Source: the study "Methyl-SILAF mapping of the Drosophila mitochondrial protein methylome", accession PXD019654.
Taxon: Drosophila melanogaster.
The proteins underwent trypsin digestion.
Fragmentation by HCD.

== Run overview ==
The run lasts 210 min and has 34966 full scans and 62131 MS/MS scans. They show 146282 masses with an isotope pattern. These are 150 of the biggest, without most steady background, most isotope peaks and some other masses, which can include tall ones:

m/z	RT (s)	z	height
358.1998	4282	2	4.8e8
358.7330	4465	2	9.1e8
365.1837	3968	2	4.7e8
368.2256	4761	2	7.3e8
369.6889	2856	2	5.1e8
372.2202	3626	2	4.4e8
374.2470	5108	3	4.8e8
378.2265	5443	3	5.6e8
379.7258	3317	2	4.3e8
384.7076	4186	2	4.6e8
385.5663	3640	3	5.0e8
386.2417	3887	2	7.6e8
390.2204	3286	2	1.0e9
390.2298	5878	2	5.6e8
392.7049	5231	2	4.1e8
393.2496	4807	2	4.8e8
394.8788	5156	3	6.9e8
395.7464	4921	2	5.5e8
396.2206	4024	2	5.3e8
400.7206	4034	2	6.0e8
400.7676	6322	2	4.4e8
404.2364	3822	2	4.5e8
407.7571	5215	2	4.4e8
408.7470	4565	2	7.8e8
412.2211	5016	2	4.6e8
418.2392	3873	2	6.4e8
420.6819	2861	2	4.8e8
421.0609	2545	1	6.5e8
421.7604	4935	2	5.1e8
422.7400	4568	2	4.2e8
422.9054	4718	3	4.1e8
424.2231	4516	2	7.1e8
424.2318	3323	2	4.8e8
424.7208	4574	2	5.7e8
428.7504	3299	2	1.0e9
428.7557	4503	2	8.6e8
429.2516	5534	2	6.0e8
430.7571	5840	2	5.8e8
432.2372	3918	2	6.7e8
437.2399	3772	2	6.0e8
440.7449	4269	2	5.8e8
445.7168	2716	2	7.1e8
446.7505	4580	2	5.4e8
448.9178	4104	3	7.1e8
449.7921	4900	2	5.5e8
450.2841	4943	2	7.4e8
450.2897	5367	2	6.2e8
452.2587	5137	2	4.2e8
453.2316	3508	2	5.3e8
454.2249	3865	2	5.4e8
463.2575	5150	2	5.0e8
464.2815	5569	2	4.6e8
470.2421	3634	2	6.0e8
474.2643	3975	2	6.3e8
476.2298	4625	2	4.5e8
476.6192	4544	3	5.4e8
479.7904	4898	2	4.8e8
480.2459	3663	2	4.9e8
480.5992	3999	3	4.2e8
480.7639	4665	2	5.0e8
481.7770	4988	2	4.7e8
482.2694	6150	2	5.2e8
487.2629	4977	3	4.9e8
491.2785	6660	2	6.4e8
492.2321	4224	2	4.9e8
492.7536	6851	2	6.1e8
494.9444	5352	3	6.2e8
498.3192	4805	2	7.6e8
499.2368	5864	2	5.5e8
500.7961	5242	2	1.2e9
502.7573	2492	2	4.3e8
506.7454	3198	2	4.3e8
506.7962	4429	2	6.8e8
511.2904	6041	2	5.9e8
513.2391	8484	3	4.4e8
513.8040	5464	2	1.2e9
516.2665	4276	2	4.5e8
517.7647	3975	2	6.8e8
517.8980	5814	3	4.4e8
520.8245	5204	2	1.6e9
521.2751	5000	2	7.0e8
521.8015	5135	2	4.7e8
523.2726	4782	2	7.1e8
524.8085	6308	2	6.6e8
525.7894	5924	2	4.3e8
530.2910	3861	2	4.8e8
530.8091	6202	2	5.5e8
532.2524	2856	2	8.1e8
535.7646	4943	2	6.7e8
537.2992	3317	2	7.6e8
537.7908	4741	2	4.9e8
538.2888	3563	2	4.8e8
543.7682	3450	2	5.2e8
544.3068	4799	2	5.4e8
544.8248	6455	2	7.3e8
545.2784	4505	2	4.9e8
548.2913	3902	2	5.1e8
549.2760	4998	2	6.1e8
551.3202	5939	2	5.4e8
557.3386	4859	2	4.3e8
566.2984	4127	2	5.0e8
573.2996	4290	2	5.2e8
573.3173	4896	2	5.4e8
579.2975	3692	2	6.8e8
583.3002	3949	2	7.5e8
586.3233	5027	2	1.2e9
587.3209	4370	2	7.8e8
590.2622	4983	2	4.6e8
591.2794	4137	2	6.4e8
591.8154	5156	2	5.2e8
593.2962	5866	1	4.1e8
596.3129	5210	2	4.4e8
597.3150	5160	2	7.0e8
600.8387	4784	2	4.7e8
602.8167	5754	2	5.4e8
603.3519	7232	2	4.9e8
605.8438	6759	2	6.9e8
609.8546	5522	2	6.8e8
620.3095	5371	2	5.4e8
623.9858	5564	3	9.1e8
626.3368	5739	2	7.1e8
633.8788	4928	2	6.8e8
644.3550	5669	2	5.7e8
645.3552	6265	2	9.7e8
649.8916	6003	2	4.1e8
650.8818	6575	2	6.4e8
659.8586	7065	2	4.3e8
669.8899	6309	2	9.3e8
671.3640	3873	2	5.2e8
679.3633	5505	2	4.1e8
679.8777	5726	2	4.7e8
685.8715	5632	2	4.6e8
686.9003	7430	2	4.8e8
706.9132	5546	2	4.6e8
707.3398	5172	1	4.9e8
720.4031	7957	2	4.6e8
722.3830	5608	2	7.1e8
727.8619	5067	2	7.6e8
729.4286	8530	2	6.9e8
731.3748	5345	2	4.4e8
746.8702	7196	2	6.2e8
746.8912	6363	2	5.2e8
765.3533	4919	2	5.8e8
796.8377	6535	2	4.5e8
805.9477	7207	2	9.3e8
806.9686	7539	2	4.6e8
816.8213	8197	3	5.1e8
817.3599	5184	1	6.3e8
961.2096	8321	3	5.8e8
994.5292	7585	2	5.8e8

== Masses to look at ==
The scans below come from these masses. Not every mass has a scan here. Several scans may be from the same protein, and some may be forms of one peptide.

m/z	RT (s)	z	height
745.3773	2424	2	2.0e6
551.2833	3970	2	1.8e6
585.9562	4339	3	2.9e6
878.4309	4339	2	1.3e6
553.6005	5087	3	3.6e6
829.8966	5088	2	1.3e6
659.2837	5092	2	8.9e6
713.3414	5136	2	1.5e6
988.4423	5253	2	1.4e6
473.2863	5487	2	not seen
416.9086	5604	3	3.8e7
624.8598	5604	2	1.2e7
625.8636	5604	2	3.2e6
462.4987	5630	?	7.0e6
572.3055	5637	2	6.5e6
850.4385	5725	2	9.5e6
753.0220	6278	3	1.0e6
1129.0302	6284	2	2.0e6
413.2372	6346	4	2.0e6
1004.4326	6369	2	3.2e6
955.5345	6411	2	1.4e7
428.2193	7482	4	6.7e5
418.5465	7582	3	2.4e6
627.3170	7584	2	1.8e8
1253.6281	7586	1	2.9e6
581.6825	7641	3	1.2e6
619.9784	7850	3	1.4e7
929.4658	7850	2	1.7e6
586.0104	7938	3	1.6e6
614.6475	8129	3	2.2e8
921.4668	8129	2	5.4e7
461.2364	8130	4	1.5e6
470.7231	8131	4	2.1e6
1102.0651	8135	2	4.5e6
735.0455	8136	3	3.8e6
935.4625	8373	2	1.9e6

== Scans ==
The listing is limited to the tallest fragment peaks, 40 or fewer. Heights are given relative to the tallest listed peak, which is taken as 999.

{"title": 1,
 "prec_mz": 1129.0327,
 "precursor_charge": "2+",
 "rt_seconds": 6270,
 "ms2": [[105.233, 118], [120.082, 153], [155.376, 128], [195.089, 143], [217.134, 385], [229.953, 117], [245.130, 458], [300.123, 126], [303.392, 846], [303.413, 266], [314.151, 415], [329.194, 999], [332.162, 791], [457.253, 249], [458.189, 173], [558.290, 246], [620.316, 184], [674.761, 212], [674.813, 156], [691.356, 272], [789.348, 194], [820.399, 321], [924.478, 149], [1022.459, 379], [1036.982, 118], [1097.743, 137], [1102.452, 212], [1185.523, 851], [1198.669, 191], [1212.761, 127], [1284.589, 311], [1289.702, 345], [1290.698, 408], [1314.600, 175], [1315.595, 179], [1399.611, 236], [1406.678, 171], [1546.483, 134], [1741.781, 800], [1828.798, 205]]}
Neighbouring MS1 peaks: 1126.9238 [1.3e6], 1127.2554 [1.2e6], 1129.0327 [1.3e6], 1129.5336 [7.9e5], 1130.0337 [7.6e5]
Peptide: LAPFSPSSADVYSDEAYQPGR [secure]
Matched peaks:
mz,ion
329.194,y3
457.253,y4
620.316,y5
691.356,y6
820.399,y7
1022.459,y9
1185.523,y10
1284.589,y11
1399.611,y12
1741.781,y16
1828.798,y17
217.134,PF-CO internal
245.130,PF internal
314.151,PFS-H2O internal
332.162,PFS internal
458.189,PSSAD internal
120.082,imm F

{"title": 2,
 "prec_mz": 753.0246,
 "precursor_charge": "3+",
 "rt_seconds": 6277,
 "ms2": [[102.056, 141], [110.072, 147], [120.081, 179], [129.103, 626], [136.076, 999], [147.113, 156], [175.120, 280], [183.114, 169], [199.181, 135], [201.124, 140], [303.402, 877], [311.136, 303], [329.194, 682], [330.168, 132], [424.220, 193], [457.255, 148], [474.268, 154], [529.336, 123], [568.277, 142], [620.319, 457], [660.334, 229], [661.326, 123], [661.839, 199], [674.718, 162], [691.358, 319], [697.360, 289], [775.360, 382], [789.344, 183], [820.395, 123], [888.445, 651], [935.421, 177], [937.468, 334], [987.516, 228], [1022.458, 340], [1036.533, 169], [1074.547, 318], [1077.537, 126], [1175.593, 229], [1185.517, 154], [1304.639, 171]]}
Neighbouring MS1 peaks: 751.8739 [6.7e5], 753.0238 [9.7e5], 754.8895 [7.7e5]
The same neutral mass as scan 1, at another charge and at about the same time. Recurring here: that scan's y3, y4, y5, y6, y7, y9 and y10.
Peptide: LAPFSPSSADVYSDEAYQPGR [probable]
Matched peaks:
mz,ion
175.120,y1
329.194,y3
457.255,y4
620.319,y5
691.358,y6
820.395,y7
935.421,y8
1022.458,y9
1185.517,y10
1304.639,b13-H2O
102.056,imm E
120.081,imm F
136.076,imm Y

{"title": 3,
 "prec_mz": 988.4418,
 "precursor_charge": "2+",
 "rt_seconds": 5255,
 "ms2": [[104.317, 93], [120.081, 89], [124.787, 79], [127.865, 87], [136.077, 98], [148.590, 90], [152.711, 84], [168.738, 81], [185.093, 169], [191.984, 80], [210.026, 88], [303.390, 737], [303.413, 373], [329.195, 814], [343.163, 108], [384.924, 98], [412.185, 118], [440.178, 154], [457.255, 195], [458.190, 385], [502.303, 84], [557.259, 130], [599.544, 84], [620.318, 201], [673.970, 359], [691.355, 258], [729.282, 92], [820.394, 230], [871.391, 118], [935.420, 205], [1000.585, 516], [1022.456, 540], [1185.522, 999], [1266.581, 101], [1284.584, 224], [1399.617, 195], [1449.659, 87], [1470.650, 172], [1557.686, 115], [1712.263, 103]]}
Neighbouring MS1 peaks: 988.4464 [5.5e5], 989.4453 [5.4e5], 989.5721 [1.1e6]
Against scan 1, this peptide measures about 281.18 Da lighter. The peaks in common include scan 1's y4, y5, y6, y7, y9, y10, y11 and y12.
Peptide: FSPSSADVYSDEAYQPGR [secure]
Matched peaks:
mz,ion
329.195,y3
457.255,y4
620.318,y5
691.355,y6
820.394,y7
935.420,y8
1022.456,y9
1185.522,y10
1284.584,y11
1399.617,y12
1470.650,y13
1557.686,y14
871.391,y16²⁺
1266.581,y11-H2O
185.093,SP internal
343.163,PSSA internal
458.190,PSSAD internal
557.259,PSSADV internal
120.081,imm F
136.077,imm Y

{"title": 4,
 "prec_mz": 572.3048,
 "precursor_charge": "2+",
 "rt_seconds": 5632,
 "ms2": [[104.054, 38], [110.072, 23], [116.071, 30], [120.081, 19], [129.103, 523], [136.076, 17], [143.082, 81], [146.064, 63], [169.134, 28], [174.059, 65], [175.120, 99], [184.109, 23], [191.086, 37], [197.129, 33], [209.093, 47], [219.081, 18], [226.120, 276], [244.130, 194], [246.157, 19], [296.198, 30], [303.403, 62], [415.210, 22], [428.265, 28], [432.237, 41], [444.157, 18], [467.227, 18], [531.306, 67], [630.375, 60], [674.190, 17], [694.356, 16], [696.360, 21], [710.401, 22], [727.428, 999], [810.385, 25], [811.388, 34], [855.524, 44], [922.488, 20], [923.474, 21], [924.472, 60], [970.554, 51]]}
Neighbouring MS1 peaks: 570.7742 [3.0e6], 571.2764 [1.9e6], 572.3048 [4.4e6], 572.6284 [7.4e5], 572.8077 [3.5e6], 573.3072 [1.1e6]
Peptide: [Acetyl]-MDKPVVWAR [secure]
Matched peaks:
mz,ion
175.120,y1
246.157,y2
432.237,y3
531.306,y4
630.375,y5
727.428,y6
855.524,y7
428.265,y7²⁺
970.554,y8
174.059,b1
415.210,y3-NH3
710.401,y6-NH3
694.356,b6-H2O
146.064,a1
169.134,PV-CO internal
197.129,PV internal
244.130,DK internal
296.198,PVV internal
104.054,imm M

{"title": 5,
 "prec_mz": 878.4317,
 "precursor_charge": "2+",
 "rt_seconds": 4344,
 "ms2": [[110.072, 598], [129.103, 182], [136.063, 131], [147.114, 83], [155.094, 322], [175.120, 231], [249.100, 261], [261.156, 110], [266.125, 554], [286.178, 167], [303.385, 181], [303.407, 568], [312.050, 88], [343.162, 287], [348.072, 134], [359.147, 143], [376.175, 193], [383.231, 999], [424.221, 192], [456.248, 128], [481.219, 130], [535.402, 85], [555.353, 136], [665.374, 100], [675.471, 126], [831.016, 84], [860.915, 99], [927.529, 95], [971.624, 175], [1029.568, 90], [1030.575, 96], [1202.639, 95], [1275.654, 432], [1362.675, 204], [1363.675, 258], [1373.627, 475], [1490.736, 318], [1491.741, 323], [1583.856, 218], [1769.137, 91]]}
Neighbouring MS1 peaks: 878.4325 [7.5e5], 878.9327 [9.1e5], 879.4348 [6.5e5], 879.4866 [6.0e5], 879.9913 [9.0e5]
Peptide: HQQSPYSRPYEPPVA [probable]
Matched peaks:
mz,ion
286.178,y3
383.231,y4
1275.654,y11
1362.675,y12
1490.736,y13
266.125,b2
481.219,b4
1373.627,b11
249.100,b2-NH3
376.175,b3-H2O
110.072,imm H
1363.675,y12 iso1
1491.741,y13 iso1

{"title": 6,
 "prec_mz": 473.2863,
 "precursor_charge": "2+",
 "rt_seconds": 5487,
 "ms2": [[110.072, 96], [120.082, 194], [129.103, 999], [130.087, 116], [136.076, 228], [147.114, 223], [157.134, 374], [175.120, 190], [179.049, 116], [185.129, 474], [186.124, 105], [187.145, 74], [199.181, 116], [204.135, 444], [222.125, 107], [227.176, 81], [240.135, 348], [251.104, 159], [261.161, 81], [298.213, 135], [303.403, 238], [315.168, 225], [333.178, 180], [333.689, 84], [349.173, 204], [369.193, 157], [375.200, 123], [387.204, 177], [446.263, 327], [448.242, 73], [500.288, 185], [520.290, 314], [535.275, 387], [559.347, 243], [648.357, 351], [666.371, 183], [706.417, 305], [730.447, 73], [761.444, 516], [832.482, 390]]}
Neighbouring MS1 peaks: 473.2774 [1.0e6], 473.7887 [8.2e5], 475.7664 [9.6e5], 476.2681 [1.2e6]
Peptide: IALLSVSDK [secure]
Matched peaks:
mz,ion
147.114,y1
349.173,y3
448.242,y4
535.275,y5
648.357,y6
761.444,y7
832.482,y8
185.129,b2
298.213,b3
129.103,y1-H2O
130.087,y1-NH3
157.134,a2

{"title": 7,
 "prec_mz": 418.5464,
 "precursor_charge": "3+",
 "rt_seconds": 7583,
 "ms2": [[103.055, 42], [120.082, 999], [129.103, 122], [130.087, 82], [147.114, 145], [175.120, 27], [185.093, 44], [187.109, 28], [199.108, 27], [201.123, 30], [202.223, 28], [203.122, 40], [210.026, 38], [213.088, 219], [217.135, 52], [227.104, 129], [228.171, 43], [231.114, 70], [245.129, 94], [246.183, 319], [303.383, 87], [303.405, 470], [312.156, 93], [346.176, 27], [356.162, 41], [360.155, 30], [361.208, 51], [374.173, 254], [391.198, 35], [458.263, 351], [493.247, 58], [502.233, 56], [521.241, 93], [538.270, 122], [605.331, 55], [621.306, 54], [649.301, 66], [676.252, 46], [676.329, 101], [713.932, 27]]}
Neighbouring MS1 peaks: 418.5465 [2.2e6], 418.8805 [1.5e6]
Peptide: FPEFQFPDVK [secure]
Matched peaks:
mz,ion
147.114,y1
246.183,y2
361.208,y3
458.263,y4
605.331,y5
245.129,b2
374.173,b3
521.241,b4
649.301,b5
129.103,y1-H2O
130.087,y1-NH3
228.171,y2-H2O
356.162,b3-H2O
217.135,a2
346.176,a3
493.247,a4
621.306,a5
185.093,PD-CO internal
199.108,PE-CO internal
213.088,PD internal
227.104,PE internal
312.156,PDV internal
360.155,FPD internal
502.233,PEFQ internal
120.082,imm F

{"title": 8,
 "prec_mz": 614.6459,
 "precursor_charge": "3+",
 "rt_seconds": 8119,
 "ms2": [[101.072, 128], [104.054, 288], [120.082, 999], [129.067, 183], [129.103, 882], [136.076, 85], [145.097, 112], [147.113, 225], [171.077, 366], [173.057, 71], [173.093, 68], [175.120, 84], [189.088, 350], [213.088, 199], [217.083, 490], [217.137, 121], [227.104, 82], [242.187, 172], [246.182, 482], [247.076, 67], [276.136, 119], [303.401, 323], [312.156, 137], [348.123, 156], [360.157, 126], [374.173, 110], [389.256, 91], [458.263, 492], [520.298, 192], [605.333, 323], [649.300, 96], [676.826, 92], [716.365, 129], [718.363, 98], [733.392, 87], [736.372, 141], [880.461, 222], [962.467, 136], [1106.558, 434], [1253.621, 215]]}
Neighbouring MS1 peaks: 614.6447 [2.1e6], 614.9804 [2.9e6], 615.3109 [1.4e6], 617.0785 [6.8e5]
Compared with scan 7, this peptide measures about 588.30 Da heavier. Shared peaks include that scan's y1, y2, y4 and y5. Moved by the same mass: scan 7's b3 to 962.467 (b8 here).
Peptide: TDMLKFPEFQFPDVK [secure]
Matched peaks:
mz,ion
147.113,y1
246.182,y2
458.263,y4
605.333,y5
733.392,y6
880.461,y7
1106.558,y9
1253.621,y10
217.083,b2
348.123,b3
736.372,b6
962.467,b8
129.103,y1-H2O
716.365,y6-NH3
718.363,b6-H2O
189.088,a2
213.088,PD internal
227.104,PE internal
242.187,LK internal
247.076,DM internal
276.136,FQ internal
312.156,PDV internal
360.157,FPD internal
374.173,FPE internal
389.256,LKF internal
520.298,MLKF internal
649.300,PEFQF internal
101.072,imm Q
104.054,imm M
120.082,imm F

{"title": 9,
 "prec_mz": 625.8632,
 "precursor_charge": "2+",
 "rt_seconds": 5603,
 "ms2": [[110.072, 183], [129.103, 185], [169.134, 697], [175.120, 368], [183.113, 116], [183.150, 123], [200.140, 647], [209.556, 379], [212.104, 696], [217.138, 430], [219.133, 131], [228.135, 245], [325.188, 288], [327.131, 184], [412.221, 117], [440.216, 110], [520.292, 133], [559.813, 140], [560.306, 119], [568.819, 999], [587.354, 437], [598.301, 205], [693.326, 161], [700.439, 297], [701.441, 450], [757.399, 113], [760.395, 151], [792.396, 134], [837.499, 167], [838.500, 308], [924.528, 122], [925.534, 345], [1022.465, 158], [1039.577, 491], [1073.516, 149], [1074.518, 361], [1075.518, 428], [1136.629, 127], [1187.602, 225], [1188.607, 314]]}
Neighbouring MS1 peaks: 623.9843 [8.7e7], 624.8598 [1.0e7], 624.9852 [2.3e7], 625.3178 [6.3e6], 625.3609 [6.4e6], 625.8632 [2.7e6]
Peptide: LPNSHLGELLR at M+2 [probable]
Matched peaks:
mz,ion
175.120,y1
587.354,y5
700.439,y6
837.499,y7
924.528,y8
325.188,b3
412.221,b4
183.150,a2
110.072,imm H
701.441,y6 iso1
838.500,y7 iso1
925.534,y8 iso1

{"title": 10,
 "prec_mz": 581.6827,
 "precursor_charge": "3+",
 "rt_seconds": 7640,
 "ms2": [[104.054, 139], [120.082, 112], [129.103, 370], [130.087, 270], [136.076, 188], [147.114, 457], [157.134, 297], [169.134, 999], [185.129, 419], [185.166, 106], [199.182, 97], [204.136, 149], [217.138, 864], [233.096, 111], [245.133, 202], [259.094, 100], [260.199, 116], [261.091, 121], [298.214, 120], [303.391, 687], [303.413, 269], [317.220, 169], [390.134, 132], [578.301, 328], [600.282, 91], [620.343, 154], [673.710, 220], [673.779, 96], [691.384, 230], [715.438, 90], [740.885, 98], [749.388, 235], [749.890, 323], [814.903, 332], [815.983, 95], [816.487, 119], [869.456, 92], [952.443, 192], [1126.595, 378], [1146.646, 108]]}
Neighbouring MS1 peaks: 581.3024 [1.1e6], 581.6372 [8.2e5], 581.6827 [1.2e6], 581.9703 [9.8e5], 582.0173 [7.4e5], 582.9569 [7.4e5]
Against scan 6, the neutral mass is about 797.47 Da heavier. The peaks in common include scan 6's b2, b3 and y1. Moved by the same mass: scan 6's y3 to 1146.646 (y11 here).
Peptide: IALLSVSDKTGLLDLGK [secure]
Matched peaks:
mz,ion
147.114,y1
204.136,y2
317.220,y3
715.438,y7
816.487,y8
1146.646,y11
185.129,b2
298.214,b3
129.103,y1-H2O
130.087,y1-NH3
157.134,a2

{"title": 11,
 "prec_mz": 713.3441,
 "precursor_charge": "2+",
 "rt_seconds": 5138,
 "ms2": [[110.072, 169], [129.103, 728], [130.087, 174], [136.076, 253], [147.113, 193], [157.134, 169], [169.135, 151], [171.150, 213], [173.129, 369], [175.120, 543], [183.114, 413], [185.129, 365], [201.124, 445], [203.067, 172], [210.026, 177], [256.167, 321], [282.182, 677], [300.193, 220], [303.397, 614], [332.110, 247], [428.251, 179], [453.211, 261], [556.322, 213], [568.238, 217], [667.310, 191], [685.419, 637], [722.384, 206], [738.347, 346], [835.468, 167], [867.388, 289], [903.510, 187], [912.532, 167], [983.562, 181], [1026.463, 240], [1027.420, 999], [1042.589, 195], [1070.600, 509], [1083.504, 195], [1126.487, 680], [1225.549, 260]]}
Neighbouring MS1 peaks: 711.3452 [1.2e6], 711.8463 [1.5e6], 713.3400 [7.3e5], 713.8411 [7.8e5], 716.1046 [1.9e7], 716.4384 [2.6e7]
Peptide: VTVVC[Carbamidomethyl]EAVDYDR [secure]
Matched peaks:
mz,ion
175.120,y1
453.211,y3
568.238,y4
667.310,y5
738.347,y6
867.388,y7
1027.420,y8
1126.487,y9
1225.549,y10
201.124,b2
300.193,b3
183.114,b2-H2O
282.182,b3-H2O
173.129,a2
136.076,imm Y

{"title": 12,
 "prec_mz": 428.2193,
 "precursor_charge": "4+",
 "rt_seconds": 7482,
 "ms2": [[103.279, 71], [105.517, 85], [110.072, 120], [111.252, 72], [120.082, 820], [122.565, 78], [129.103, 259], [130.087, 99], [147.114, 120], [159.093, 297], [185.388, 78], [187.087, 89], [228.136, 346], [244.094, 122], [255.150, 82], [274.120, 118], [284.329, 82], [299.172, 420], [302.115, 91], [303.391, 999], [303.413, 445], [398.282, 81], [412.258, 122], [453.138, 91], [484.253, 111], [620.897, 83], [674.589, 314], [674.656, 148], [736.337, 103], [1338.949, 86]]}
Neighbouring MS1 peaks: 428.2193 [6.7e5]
Peptide: VQALFDWLDHAEHK at M+1 [probable]
Matched peaks:
mz,ion
147.114,y1
484.253,y4
736.337,y6
228.136,b2
299.172,b3
412.258,b4
129.103,y1-H2O
130.087,y1-NH3
274.120,DW-CO internal
302.115,DW internal
110.072,imm H
120.082,imm F
159.093,imm W

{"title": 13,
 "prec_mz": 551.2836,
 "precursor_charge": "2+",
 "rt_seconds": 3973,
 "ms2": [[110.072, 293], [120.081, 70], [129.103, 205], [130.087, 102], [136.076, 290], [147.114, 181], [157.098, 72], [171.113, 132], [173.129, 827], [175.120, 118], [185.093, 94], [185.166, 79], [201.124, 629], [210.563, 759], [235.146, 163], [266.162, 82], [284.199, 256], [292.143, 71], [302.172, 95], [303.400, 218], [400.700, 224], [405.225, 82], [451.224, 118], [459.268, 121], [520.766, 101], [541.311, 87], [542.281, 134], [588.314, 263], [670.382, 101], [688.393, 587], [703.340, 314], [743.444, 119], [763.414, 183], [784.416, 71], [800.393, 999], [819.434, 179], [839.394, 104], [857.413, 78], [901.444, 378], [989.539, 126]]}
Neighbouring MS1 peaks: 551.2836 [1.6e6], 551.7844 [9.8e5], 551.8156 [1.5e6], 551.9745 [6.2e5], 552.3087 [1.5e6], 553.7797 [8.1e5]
Peptide: SITPDENLGR [secure]
Matched peaks:
mz,ion
175.120,y1
459.268,y4
588.314,y5
703.340,y6
800.393,y7
400.700,y7²⁺
901.444,y8
451.224,y8²⁺
201.124,b2
302.172,b3
173.129,a2
542.281,p-H2O²⁺
171.113,LG internal

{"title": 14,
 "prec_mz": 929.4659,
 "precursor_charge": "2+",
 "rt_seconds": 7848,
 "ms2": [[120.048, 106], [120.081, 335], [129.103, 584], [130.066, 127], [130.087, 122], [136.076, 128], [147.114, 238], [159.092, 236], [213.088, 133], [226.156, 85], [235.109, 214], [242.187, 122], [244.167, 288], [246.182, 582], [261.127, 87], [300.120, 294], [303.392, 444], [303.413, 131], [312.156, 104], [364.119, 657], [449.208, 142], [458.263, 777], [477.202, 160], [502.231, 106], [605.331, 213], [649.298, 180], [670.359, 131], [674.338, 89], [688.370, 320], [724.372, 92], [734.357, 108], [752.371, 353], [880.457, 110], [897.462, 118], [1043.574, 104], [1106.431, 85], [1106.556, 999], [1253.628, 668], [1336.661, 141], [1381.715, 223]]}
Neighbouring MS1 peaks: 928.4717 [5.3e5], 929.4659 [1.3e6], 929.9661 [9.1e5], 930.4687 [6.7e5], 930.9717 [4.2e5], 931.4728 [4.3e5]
Against scan 8, the neutral mass is about 16.00 Da heavier. Recurring here: that scan's y1, y2, y4, y5, y7, y9 and y10. Moved by the same mass: scan 8's b3 to 364.119, b6 to 752.371.
Peptide: TDM[Oxidation]LKFPEFQFPDVK [secure]
Matched peaks:
mz,ion
147.114,y1
246.182,y2
458.263,y4
605.331,y5
880.457,y7
1106.556,y9
1253.628,y10
1381.715,y11
364.119,b3
477.202,b4
752.371,b6
129.103,y1-H2O
130.087,y1-NH3
300.120,b3-CH4SO
688.370,b6-CH4SO
734.357,b6-H2O
1336.661,b11-CH4SO
449.208,a4
724.372,a6
897.462,p-CH4SO²⁺
213.088,PD internal
242.187,LK internal
261.127,M[Oxidation]L internal
312.156,PDV internal
502.231,PEFQ internal
649.298,PEFQF internal
120.081,imm F

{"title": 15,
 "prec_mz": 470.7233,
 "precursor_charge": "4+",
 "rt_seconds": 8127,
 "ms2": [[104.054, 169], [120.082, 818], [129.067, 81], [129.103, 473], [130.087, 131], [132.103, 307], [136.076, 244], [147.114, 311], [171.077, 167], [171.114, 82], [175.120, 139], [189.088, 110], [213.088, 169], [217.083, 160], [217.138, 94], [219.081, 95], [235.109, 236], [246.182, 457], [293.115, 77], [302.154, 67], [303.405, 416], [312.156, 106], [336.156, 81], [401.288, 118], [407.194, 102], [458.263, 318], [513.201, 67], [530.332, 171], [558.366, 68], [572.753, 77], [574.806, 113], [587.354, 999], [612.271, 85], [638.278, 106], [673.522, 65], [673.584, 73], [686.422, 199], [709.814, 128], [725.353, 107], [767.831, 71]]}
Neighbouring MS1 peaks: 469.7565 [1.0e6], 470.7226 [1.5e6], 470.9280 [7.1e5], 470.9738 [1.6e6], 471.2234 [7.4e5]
Peptide: TDMLKFPEFQFPDVK plus a calcium ion in place of two protons (+37.947 Da), site not determined [uncertain]
Matched peaks:
mz,ion
147.114,y1
246.182,y2
458.263,y4
572.753,y9²⁺
217.083,b2
638.278,b10²⁺
129.103,y1-H2O
130.087,y1-NH3
189.088,a2
312.156,PDV internal
104.054,imm M
120.082,imm F

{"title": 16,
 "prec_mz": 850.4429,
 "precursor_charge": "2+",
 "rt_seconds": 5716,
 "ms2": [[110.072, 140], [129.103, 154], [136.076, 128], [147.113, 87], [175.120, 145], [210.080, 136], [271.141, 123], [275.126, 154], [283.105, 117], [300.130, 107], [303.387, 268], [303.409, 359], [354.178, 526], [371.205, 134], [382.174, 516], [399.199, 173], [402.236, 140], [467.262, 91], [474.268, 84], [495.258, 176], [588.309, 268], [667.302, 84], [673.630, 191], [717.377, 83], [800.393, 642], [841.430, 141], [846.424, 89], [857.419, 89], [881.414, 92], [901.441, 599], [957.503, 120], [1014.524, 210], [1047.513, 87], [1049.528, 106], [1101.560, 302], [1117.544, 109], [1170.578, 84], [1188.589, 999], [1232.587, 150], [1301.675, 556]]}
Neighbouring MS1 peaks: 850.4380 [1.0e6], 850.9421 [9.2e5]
Relative to scan 13, the neutral mass is about 598.32 Da heavier. Recurring here: that scan's y1, y5, y7 and y8. Shifted by that mass: that scan's y6 to 1301.675 (y12 here).
Peptide: QGGGVISSITPDENLGR [probable]
Matched peaks:
mz,ion
175.120,y1
588.309,y5
800.393,y7
901.441,y8
1014.524,y9
1101.560,y10
1188.589,y11
1301.675,y12
300.130,b4
399.199,b5
1170.578,y11-H2O
283.105,b4-NH3
382.174,b5-NH3
495.258,b6-NH3
371.205,a5
841.430,p-H2O²⁺
271.141,GGGV internal

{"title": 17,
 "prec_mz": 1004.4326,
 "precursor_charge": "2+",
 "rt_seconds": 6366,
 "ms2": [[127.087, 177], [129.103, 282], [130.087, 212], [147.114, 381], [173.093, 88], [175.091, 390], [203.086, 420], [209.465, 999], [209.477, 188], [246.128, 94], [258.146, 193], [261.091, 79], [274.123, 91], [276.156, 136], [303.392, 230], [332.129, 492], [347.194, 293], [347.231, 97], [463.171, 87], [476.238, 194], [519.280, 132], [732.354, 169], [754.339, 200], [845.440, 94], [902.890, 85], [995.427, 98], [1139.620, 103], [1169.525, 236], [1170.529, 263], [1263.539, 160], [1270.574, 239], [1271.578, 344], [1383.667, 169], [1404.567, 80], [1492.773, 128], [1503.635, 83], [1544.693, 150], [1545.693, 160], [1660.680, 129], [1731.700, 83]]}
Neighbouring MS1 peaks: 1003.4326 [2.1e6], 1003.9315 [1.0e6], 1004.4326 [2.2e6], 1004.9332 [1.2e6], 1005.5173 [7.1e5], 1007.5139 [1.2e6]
Peptide: unidentified

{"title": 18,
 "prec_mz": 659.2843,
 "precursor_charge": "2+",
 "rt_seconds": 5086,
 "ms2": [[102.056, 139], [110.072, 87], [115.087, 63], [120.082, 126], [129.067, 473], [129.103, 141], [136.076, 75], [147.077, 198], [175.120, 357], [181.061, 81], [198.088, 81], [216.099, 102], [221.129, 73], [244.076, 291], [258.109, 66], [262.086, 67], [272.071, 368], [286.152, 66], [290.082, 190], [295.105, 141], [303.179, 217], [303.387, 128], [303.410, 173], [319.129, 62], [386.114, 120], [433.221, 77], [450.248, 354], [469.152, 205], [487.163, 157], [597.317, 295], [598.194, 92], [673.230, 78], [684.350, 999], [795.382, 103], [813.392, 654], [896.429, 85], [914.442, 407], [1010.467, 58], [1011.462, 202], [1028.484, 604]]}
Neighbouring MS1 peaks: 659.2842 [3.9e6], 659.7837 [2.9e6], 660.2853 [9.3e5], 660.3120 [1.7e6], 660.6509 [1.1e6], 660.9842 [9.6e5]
Peptide: EC[Carbamidomethyl]NTESFFQR [secure]
Matched peaks:
mz,ion
175.120,y1
303.179,y2
450.248,y3
597.317,y4
684.350,y5
813.392,y6
914.442,y7
1028.484,y8
290.082,b2
286.152,y2-NH3
433.221,y3-NH3
795.382,y6-H2O
896.429,y7-H2O
1010.467,y8-H2O
1011.462,y8-NH3
272.071,b2-H2O
386.114,b3-H2O
487.163,b4-H2O
102.056,a1
262.086,a2
198.088,NT-H2O internal
216.099,NT internal
120.082,imm F

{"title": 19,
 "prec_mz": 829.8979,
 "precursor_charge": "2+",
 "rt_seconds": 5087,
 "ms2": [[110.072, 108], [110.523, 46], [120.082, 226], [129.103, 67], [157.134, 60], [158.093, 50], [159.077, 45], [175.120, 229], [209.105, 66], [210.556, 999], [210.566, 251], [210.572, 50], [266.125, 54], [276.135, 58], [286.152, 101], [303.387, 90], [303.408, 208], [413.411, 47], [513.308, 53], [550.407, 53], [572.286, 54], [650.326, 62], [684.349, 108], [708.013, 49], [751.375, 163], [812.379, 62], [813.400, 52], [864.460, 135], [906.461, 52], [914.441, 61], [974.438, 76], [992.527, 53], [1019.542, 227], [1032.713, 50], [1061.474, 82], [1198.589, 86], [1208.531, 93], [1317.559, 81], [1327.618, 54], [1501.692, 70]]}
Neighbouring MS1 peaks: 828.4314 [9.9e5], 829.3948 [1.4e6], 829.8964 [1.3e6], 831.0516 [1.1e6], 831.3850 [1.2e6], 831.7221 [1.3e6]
Peptide: ALREC[Carbamidomethyl]NTESFFQR at M+1 [secure]
Matched peaks:
mz,ion
175.120,y1
684.349,y5
813.400,y6
914.441,y7
1317.559,y10
974.438,b8
1061.474,b9
158.093,y1-NH3
286.152,y2-NH3
157.134,a2
120.082,imm F

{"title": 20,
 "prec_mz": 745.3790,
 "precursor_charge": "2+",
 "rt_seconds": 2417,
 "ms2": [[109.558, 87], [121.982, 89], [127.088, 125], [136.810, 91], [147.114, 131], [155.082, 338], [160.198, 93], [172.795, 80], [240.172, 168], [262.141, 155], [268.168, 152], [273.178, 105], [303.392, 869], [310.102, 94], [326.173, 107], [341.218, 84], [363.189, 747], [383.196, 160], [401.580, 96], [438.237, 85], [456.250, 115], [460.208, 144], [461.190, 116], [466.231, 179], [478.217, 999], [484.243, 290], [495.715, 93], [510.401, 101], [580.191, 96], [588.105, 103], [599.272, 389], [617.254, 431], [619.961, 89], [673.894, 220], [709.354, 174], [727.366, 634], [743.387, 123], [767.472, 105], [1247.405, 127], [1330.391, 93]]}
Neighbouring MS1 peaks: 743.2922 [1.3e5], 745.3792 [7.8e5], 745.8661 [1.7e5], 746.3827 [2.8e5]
Peptide: no reliable match

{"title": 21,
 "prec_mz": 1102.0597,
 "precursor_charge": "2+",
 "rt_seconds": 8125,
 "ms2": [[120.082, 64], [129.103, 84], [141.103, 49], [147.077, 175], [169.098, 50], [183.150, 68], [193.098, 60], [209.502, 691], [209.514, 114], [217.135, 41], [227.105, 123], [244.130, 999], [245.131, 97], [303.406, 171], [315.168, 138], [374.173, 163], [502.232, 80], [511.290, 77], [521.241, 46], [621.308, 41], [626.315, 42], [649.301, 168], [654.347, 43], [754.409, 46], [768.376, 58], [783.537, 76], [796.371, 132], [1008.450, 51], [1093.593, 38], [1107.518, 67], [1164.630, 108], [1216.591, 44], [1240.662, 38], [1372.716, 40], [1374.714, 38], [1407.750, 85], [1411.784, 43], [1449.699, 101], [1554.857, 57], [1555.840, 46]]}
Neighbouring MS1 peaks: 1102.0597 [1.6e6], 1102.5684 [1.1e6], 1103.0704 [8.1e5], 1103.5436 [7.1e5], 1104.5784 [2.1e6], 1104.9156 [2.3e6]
Compared with scan 7, this peptide measures about 949.49 Da heavier. The peaks in common include scan 7's b2, b3, b4 and b5. Moved by the same mass: scan 7's y4 to 1407.750 (y13 here).
Peptide: FPEFQFPDVKVDPITQAPQ [secure]
Matched peaks:
mz,ion
147.077,y1
244.130,y2
315.168,y3
754.409,y7
1407.750,y13
245.131,b2
374.173,b3
521.241,b4
649.301,b5
796.371,b6
1008.450,b8
1107.518,b9
1449.699,b12
227.105,y2-NH3
217.135,a2
621.308,a5
768.376,a6
141.103,AP-CO internal
169.098,AP internal
502.232,PEFQ internal
511.290,PITQA internal
654.347,PDVKVD internal
120.082,imm F

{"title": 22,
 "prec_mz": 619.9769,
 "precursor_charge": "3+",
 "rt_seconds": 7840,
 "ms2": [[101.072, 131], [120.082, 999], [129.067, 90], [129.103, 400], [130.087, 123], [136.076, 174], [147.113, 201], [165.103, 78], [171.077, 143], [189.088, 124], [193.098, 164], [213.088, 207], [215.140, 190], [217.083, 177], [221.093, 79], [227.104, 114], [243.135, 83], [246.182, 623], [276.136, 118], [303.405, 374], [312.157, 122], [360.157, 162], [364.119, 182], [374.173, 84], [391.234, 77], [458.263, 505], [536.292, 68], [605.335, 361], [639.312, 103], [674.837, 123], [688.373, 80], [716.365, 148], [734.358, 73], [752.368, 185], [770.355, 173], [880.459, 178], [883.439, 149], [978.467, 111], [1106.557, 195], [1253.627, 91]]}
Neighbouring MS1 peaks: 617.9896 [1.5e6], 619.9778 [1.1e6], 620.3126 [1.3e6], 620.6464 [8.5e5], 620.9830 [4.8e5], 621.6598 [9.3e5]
The same neutral mass as scan 14, at another charge and at about the same time. Shared peaks include that scan's b6, y1, y2, y4, y5, y7, y9 and y10.
Peptide: TDM[Oxidation]LKFPEFQFPDVK [secure]
Matched peaks:
mz,ion
147.113,y1
246.182,y2
458.263,y4
605.335,y5
880.459,y7
1106.557,y9
1253.627,y10
217.083,b2
364.119,b3
752.368,b6
978.467,b8
129.103,y1-H2O
130.087,y1-NH3
716.365,y6-NH3
688.373,b6-CH4SO
734.358,b6-H2O
189.088,a2
213.088,PD internal
227.104,PE internal
276.136,FQ internal
312.157,PDV internal
360.157,FPD internal
374.173,FPE internal
536.292,M[Oxidation]LKF internal
101.072,imm Q
120.082,imm F

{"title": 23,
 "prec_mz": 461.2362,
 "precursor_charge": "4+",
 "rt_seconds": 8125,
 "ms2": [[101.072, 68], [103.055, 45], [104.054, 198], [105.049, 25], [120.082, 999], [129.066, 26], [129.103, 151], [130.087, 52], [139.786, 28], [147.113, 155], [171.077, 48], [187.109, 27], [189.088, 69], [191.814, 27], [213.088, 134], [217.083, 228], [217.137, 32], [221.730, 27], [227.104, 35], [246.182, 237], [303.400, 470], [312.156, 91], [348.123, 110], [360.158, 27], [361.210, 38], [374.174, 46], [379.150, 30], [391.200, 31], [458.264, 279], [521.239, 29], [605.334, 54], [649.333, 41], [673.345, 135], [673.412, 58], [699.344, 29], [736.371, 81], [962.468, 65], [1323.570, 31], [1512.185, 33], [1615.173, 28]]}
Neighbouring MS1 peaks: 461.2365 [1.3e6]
The same neutral mass as scan 8, at another charge and at about the same time. Shared peaks include that scan's b2, b3, b6, b8, y1, y2, y4 and y5.
Peptide: TDMLKFPEFQFPDVK [secure]
Matched peaks:
mz,ion
147.113,y1
246.182,y2
361.210,y3
458.264,y4
605.334,y5
217.083,b2
348.123,b3
736.371,b6
962.468,b8
129.103,y1-H2O
130.087,y1-NH3
189.088,a2
213.088,PD internal
227.104,PE internal
312.156,PDV internal
360.158,DML internal
374.174,FPE internal
521.239,FPEF internal
101.072,imm Q
104.054,imm M
120.082,imm F

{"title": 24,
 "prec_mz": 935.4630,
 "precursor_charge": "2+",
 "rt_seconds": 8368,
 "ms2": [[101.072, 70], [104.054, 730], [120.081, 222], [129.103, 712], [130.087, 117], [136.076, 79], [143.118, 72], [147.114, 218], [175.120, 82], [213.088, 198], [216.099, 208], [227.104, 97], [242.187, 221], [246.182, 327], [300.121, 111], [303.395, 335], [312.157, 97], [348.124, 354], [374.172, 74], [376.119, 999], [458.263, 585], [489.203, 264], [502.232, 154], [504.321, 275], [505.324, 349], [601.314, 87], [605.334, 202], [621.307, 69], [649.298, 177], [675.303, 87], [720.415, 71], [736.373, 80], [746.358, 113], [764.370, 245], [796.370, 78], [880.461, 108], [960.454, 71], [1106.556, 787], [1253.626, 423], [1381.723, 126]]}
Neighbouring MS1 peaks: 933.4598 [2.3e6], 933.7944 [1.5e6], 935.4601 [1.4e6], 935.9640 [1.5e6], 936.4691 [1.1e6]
Against scan 8, the neutral mass is about 28.00 Da heavier. The peaks in common include scan 8's y1, y2, y4, y5, y7, y9 and y10. Shifted by that mass: scan 8's b3 to 376.119, b6 to 764.370.
Peptide: [Formyl]-TDMLKFPEFQFPDVK [probable]
Matched peaks:
mz,ion
147.114,y1
246.182,y2
458.263,y4
605.334,y5
880.461,y7
1106.556,y9
1253.626,y10
1381.723,y11
376.119,b3
489.203,b4
764.370,b6
129.103,y1-H2O
130.087,y1-NH3
746.358,b6-H2O
348.124,a3
736.373,a6
213.088,PD internal
227.104,PE internal
242.187,LK internal
312.157,PDV internal
374.172,FPE internal
502.232,PEFQ internal
649.298,PEFQF internal
101.072,imm Q
104.054,imm M
120.081,imm F

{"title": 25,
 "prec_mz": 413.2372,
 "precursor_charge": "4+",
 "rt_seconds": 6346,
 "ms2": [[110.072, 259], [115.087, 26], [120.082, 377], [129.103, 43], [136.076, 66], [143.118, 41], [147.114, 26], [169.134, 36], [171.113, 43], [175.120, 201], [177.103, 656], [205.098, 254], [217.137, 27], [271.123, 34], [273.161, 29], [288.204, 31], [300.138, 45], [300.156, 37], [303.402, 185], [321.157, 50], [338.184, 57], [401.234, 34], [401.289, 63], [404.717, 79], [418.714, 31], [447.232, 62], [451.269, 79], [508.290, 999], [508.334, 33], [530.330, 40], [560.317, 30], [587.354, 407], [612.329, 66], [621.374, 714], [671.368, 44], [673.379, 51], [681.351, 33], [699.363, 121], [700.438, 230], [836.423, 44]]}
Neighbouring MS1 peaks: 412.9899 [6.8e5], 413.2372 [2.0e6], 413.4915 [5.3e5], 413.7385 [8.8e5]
Peptide: IMRLPN[Deamidated]SHLGELLR [probable]; else IMRLPNSHLGELLR at M+1 [outside chance]
Either deamidation, or the instrument picked a heavier isotope.
Matched peaks (best match):
mz,ion
175.120,y1
288.204,y2
401.289,y3
530.330,y4
587.354,y5
700.438,y6
401.234,b3
217.137,a2
300.156,LGE internal
338.184,SHL internal
110.072,imm H

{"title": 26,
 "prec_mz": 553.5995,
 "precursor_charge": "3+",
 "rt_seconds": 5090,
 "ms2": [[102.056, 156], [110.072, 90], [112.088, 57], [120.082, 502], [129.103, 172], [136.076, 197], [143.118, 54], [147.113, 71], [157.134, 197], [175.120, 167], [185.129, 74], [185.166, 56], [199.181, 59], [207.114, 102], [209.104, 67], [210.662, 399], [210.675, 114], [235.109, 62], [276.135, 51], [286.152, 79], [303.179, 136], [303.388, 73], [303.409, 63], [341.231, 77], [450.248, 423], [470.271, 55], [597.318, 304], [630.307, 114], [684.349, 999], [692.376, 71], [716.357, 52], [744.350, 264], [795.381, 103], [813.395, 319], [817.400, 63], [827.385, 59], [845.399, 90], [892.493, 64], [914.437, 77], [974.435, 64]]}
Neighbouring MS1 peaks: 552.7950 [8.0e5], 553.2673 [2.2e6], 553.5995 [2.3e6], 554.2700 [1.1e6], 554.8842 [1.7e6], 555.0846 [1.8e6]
Peptide: ALREC[Carbamidomethyl]NTESFFQR at M+1 [secure]
Matched peaks:
mz,ion
175.120,y1
303.179,y2
450.248,y3
597.318,y4
684.349,y5
813.395,y6
914.437,y7
185.129,b2
341.231,b3
470.271,b4
630.307,b5
744.350,b6
845.399,b7
974.435,b8
286.152,y2-NH3
795.381,y6-H2O
827.385,b7-H2O
157.134,a2
716.357,a6
817.400,a7
207.114,SF-CO internal
235.109,SF internal
276.135,FQ internal
102.056,imm E
112.088,imm R-NH3
120.082,imm F

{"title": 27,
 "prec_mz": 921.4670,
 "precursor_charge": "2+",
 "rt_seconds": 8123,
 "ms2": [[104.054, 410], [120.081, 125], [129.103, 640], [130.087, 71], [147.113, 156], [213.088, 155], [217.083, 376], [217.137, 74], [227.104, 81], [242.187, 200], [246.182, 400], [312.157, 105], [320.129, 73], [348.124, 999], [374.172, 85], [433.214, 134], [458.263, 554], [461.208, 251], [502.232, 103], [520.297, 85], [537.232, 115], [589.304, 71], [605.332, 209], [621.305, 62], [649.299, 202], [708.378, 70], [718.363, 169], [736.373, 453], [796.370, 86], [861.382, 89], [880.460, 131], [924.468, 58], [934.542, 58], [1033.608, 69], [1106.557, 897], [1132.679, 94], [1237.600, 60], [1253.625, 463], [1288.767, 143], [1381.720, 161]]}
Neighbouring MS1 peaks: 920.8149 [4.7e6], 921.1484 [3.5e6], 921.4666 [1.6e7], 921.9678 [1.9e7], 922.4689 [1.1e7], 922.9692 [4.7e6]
The same neutral mass as scan 8, at another charge and at about the same time. Recurring here: that scan's b6, y1, y2, y4, y5, y7, y9 and y10.
Peptide: TDMLKFPEFQFPDVK [secure]
Matched peaks:
mz,ion
147.113,y1
246.182,y2
458.263,y4
605.332,y5
880.460,y7
1106.557,y9
1253.625,y10
1381.720,y11
217.083,b2
348.124,b3
461.208,b4
589.304,b5
736.373,b6
1237.600,b10
129.103,y1-H2O
130.087,y1-NH3
718.363,b6-H2O
320.129,a3
433.214,a4
708.378,a6
213.088,PD internal
227.104,PE internal
242.187,LK internal
312.157,PDV internal
374.172,FPE internal
502.232,PEFQ internal
520.297,MLKF internal
649.299,PEFQF internal
104.054,imm M
120.081,imm F

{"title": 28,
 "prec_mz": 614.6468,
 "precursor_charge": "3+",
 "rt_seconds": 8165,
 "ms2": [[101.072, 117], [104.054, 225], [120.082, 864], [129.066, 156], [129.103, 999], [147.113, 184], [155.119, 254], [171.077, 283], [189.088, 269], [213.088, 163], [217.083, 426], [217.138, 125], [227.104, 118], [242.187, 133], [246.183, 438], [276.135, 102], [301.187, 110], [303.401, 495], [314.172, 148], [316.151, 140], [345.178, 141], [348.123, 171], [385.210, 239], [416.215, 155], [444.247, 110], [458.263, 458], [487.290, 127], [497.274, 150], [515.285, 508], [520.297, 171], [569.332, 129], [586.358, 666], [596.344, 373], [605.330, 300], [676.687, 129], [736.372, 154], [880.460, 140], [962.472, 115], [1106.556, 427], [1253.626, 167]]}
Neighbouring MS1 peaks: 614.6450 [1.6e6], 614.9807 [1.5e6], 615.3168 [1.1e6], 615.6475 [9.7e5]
Same neutral mass as scan 27, at another charge. Shared peaks include scan 27's b6, y1, y2, y4, y5, y7, y9 and y10.
Peptide: TDMLKFPEFQFPDVK [secure]
Matched peaks:
mz,ion
147.113,y1
246.183,y2
458.263,y4
605.330,y5
880.460,y7
1106.556,y9
1253.626,y10
217.083,b2
348.123,b3
736.372,b6
962.472,b8
129.103,y1-H2O
189.088,a2
213.088,PD internal
227.104,PE internal
242.187,LK internal
276.135,FQ internal
520.297,MLKF internal
101.072,imm Q
104.054,imm M
120.082,imm F

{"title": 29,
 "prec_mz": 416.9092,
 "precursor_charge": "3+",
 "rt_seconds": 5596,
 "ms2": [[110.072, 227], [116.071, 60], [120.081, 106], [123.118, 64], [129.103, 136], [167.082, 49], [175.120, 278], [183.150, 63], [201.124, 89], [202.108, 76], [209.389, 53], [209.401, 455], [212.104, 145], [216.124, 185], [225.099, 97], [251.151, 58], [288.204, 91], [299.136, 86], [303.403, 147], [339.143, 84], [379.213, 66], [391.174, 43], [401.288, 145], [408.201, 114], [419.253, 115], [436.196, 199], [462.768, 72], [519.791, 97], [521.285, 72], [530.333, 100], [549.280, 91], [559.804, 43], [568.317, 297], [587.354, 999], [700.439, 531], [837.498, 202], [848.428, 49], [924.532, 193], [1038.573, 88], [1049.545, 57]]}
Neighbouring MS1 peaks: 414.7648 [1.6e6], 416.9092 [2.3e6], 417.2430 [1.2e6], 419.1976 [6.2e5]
Against scan 25, the neutral mass is about 401.21 Da lighter. The peaks in common include that scan's y1, y2, y3, y4, y5 and y6.
Peptide: LPNSHLGELLR [secure]
Matched peaks:
mz,ion
175.120,y1
288.204,y2
401.288,y3
530.333,y4
587.354,y5
700.439,y6
837.498,y7
419.253,y7²⁺
924.532,y8
462.768,y8²⁺
1038.573,y9
519.791,y9²⁺
568.317,y10²⁺
379.213,y10³⁺
549.280,b5
848.428,b8
559.804,y10-NH3²⁺
183.150,a2
521.285,a5
212.104,PN internal
225.099,SH internal
251.151,HL internal
299.136,PNS internal
339.143,NSH internal
436.196,PNSH internal
110.072,imm H

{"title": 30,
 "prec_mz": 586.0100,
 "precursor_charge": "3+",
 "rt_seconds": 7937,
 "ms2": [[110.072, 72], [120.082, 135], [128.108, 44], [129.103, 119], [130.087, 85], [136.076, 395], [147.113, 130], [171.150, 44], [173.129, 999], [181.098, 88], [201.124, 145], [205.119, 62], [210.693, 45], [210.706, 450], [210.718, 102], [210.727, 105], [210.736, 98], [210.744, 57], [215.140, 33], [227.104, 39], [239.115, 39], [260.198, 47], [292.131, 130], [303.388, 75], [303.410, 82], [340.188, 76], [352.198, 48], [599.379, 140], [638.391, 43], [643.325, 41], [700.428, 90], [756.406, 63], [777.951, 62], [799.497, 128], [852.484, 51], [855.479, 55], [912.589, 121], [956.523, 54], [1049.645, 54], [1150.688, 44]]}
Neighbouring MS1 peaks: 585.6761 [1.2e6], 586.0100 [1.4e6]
Peptide: SLYQLTHLVTPELIK at M+1 [secure]
Matched peaks:
mz,ion
147.113,y1
260.198,y2
599.379,y5
700.428,y6
799.497,y7
912.589,y8
1049.645,y9
1150.688,y10
777.951,y13²⁺
201.124,b2
956.523,b8
129.103,y1-H2O
130.087,y1-NH3
173.129,a2
215.140,LT internal
227.104,PE internal
239.115,TH internal
292.131,YQ internal
340.188,PEL internal
352.198,LTH internal
110.072,imm H
136.076,imm Y

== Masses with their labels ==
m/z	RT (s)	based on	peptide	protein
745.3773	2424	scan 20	unknown	-
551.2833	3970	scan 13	SITPDENLGR	asrij
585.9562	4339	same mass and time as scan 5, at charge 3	HQQSPYSRPYEPPVA	asrij
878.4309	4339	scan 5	HQQSPYSRPYEPPVA	asrij
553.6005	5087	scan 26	ALREC[Carbamidomethyl]NTESFFQR at M+1	asrij
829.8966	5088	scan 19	ALREC[Carbamidomethyl]NTESFFQR at M+1	asrij
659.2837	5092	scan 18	EC[Carbamidomethyl]NTESFFQR	asrij
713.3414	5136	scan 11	VTVVC[Carbamidomethyl]EAVDYDR	Bifunctional purine biosynthesis protein ATIC (Q9VC18)
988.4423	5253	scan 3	FSPSSADVYSDEAYQPGR	asrij
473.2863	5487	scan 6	IALLSVSDK	Bifunctional purine biosynthesis protein ATIC (Q9VC18)
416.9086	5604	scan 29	LPNSHLGELLR	asrij
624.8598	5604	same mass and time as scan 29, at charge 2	LPNSHLGELLR	asrij
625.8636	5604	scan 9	LPNSHLGELLR at M+2	asrij
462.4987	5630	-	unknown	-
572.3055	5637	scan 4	[Acetyl]-MDKPVVWAR	RpS28b
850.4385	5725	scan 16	QGGGVISSITPDENLGR	asrij
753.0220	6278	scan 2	LAPFSPSSADVYSDEAYQPGR	asrij
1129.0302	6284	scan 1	LAPFSPSSADVYSDEAYQPGR	asrij
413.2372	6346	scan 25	IMRLPN[Deamidated]SHLGELLR	asrij
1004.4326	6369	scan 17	unknown	-
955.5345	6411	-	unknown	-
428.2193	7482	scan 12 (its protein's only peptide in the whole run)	VQALFDWLDHAEHK at M+1	shot (rests on one peptide)
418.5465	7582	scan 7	FPEFQFPDVK	ATPsynCF6
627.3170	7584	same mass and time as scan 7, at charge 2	FPEFQFPDVK	ATPsynCF6
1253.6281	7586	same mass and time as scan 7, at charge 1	FPEFQFPDVK	ATPsynCF6
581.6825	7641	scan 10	IALLSVSDKTGLLDLGK	Bifunctional purine biosynthesis protein ATIC (Q9VC18)
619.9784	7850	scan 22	TDM[Oxidation]LKFPEFQFPDVK	ATPsynCF6
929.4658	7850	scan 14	TDM[Oxidation]LKFPEFQFPDVK	ATPsynCF6
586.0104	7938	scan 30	SLYQLTHLVTPELIK at M+1	RE01652p (Q9VNF3)
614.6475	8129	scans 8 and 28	TDMLKFPEFQFPDVK	ATPsynCF6
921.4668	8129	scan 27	TDMLKFPEFQFPDVK	ATPsynCF6
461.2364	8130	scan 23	TDMLKFPEFQFPDVK	ATPsynCF6
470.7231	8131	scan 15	TDMLKFPEFQFPDVK and a calcium ion in place of two protons (+37.947 Da), position not fixed by the fragments (only a guess)	ATPsynCF6, if the peptide is right
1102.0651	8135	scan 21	FPEFQFPDVKVDPITQAPQ	ATPsynCF6
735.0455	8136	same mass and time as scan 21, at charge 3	FPEFQFPDVKVDPITQAPQ	ATPsynCF6
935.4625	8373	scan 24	[Formyl]-TDMLKFPEFQFPDVK	ATPsynCF6

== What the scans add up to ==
- Scans 1, 2, 3, 5, 9, 13, 16, 18, 19, 25, 26 and 29: 9 peptides of OCIA domain-containing protein 1 (asrij, Q9W1X9). These scans cover residues 32-44, 100-113, 117-133, 137-157 and 217-231 of its 257 residues.
- Scans 6, 10 and 11: 3 peptides of Bifunctional purine biosynthesis protein ATIC (BEST:GH11240, Q9VC18). These scans cover residues 6-22 and 142-153 of its 590 residues.
- Scans 7, 8, 14, 21, 22, 23, 24, 27 and 28: 3 peptides of ATP synthase-coupling factor 6, mitochondrial (ATPsynCF6, Q24407). These scans cover residues 83-106 of its 106 residues. Scan 15 may belong here too.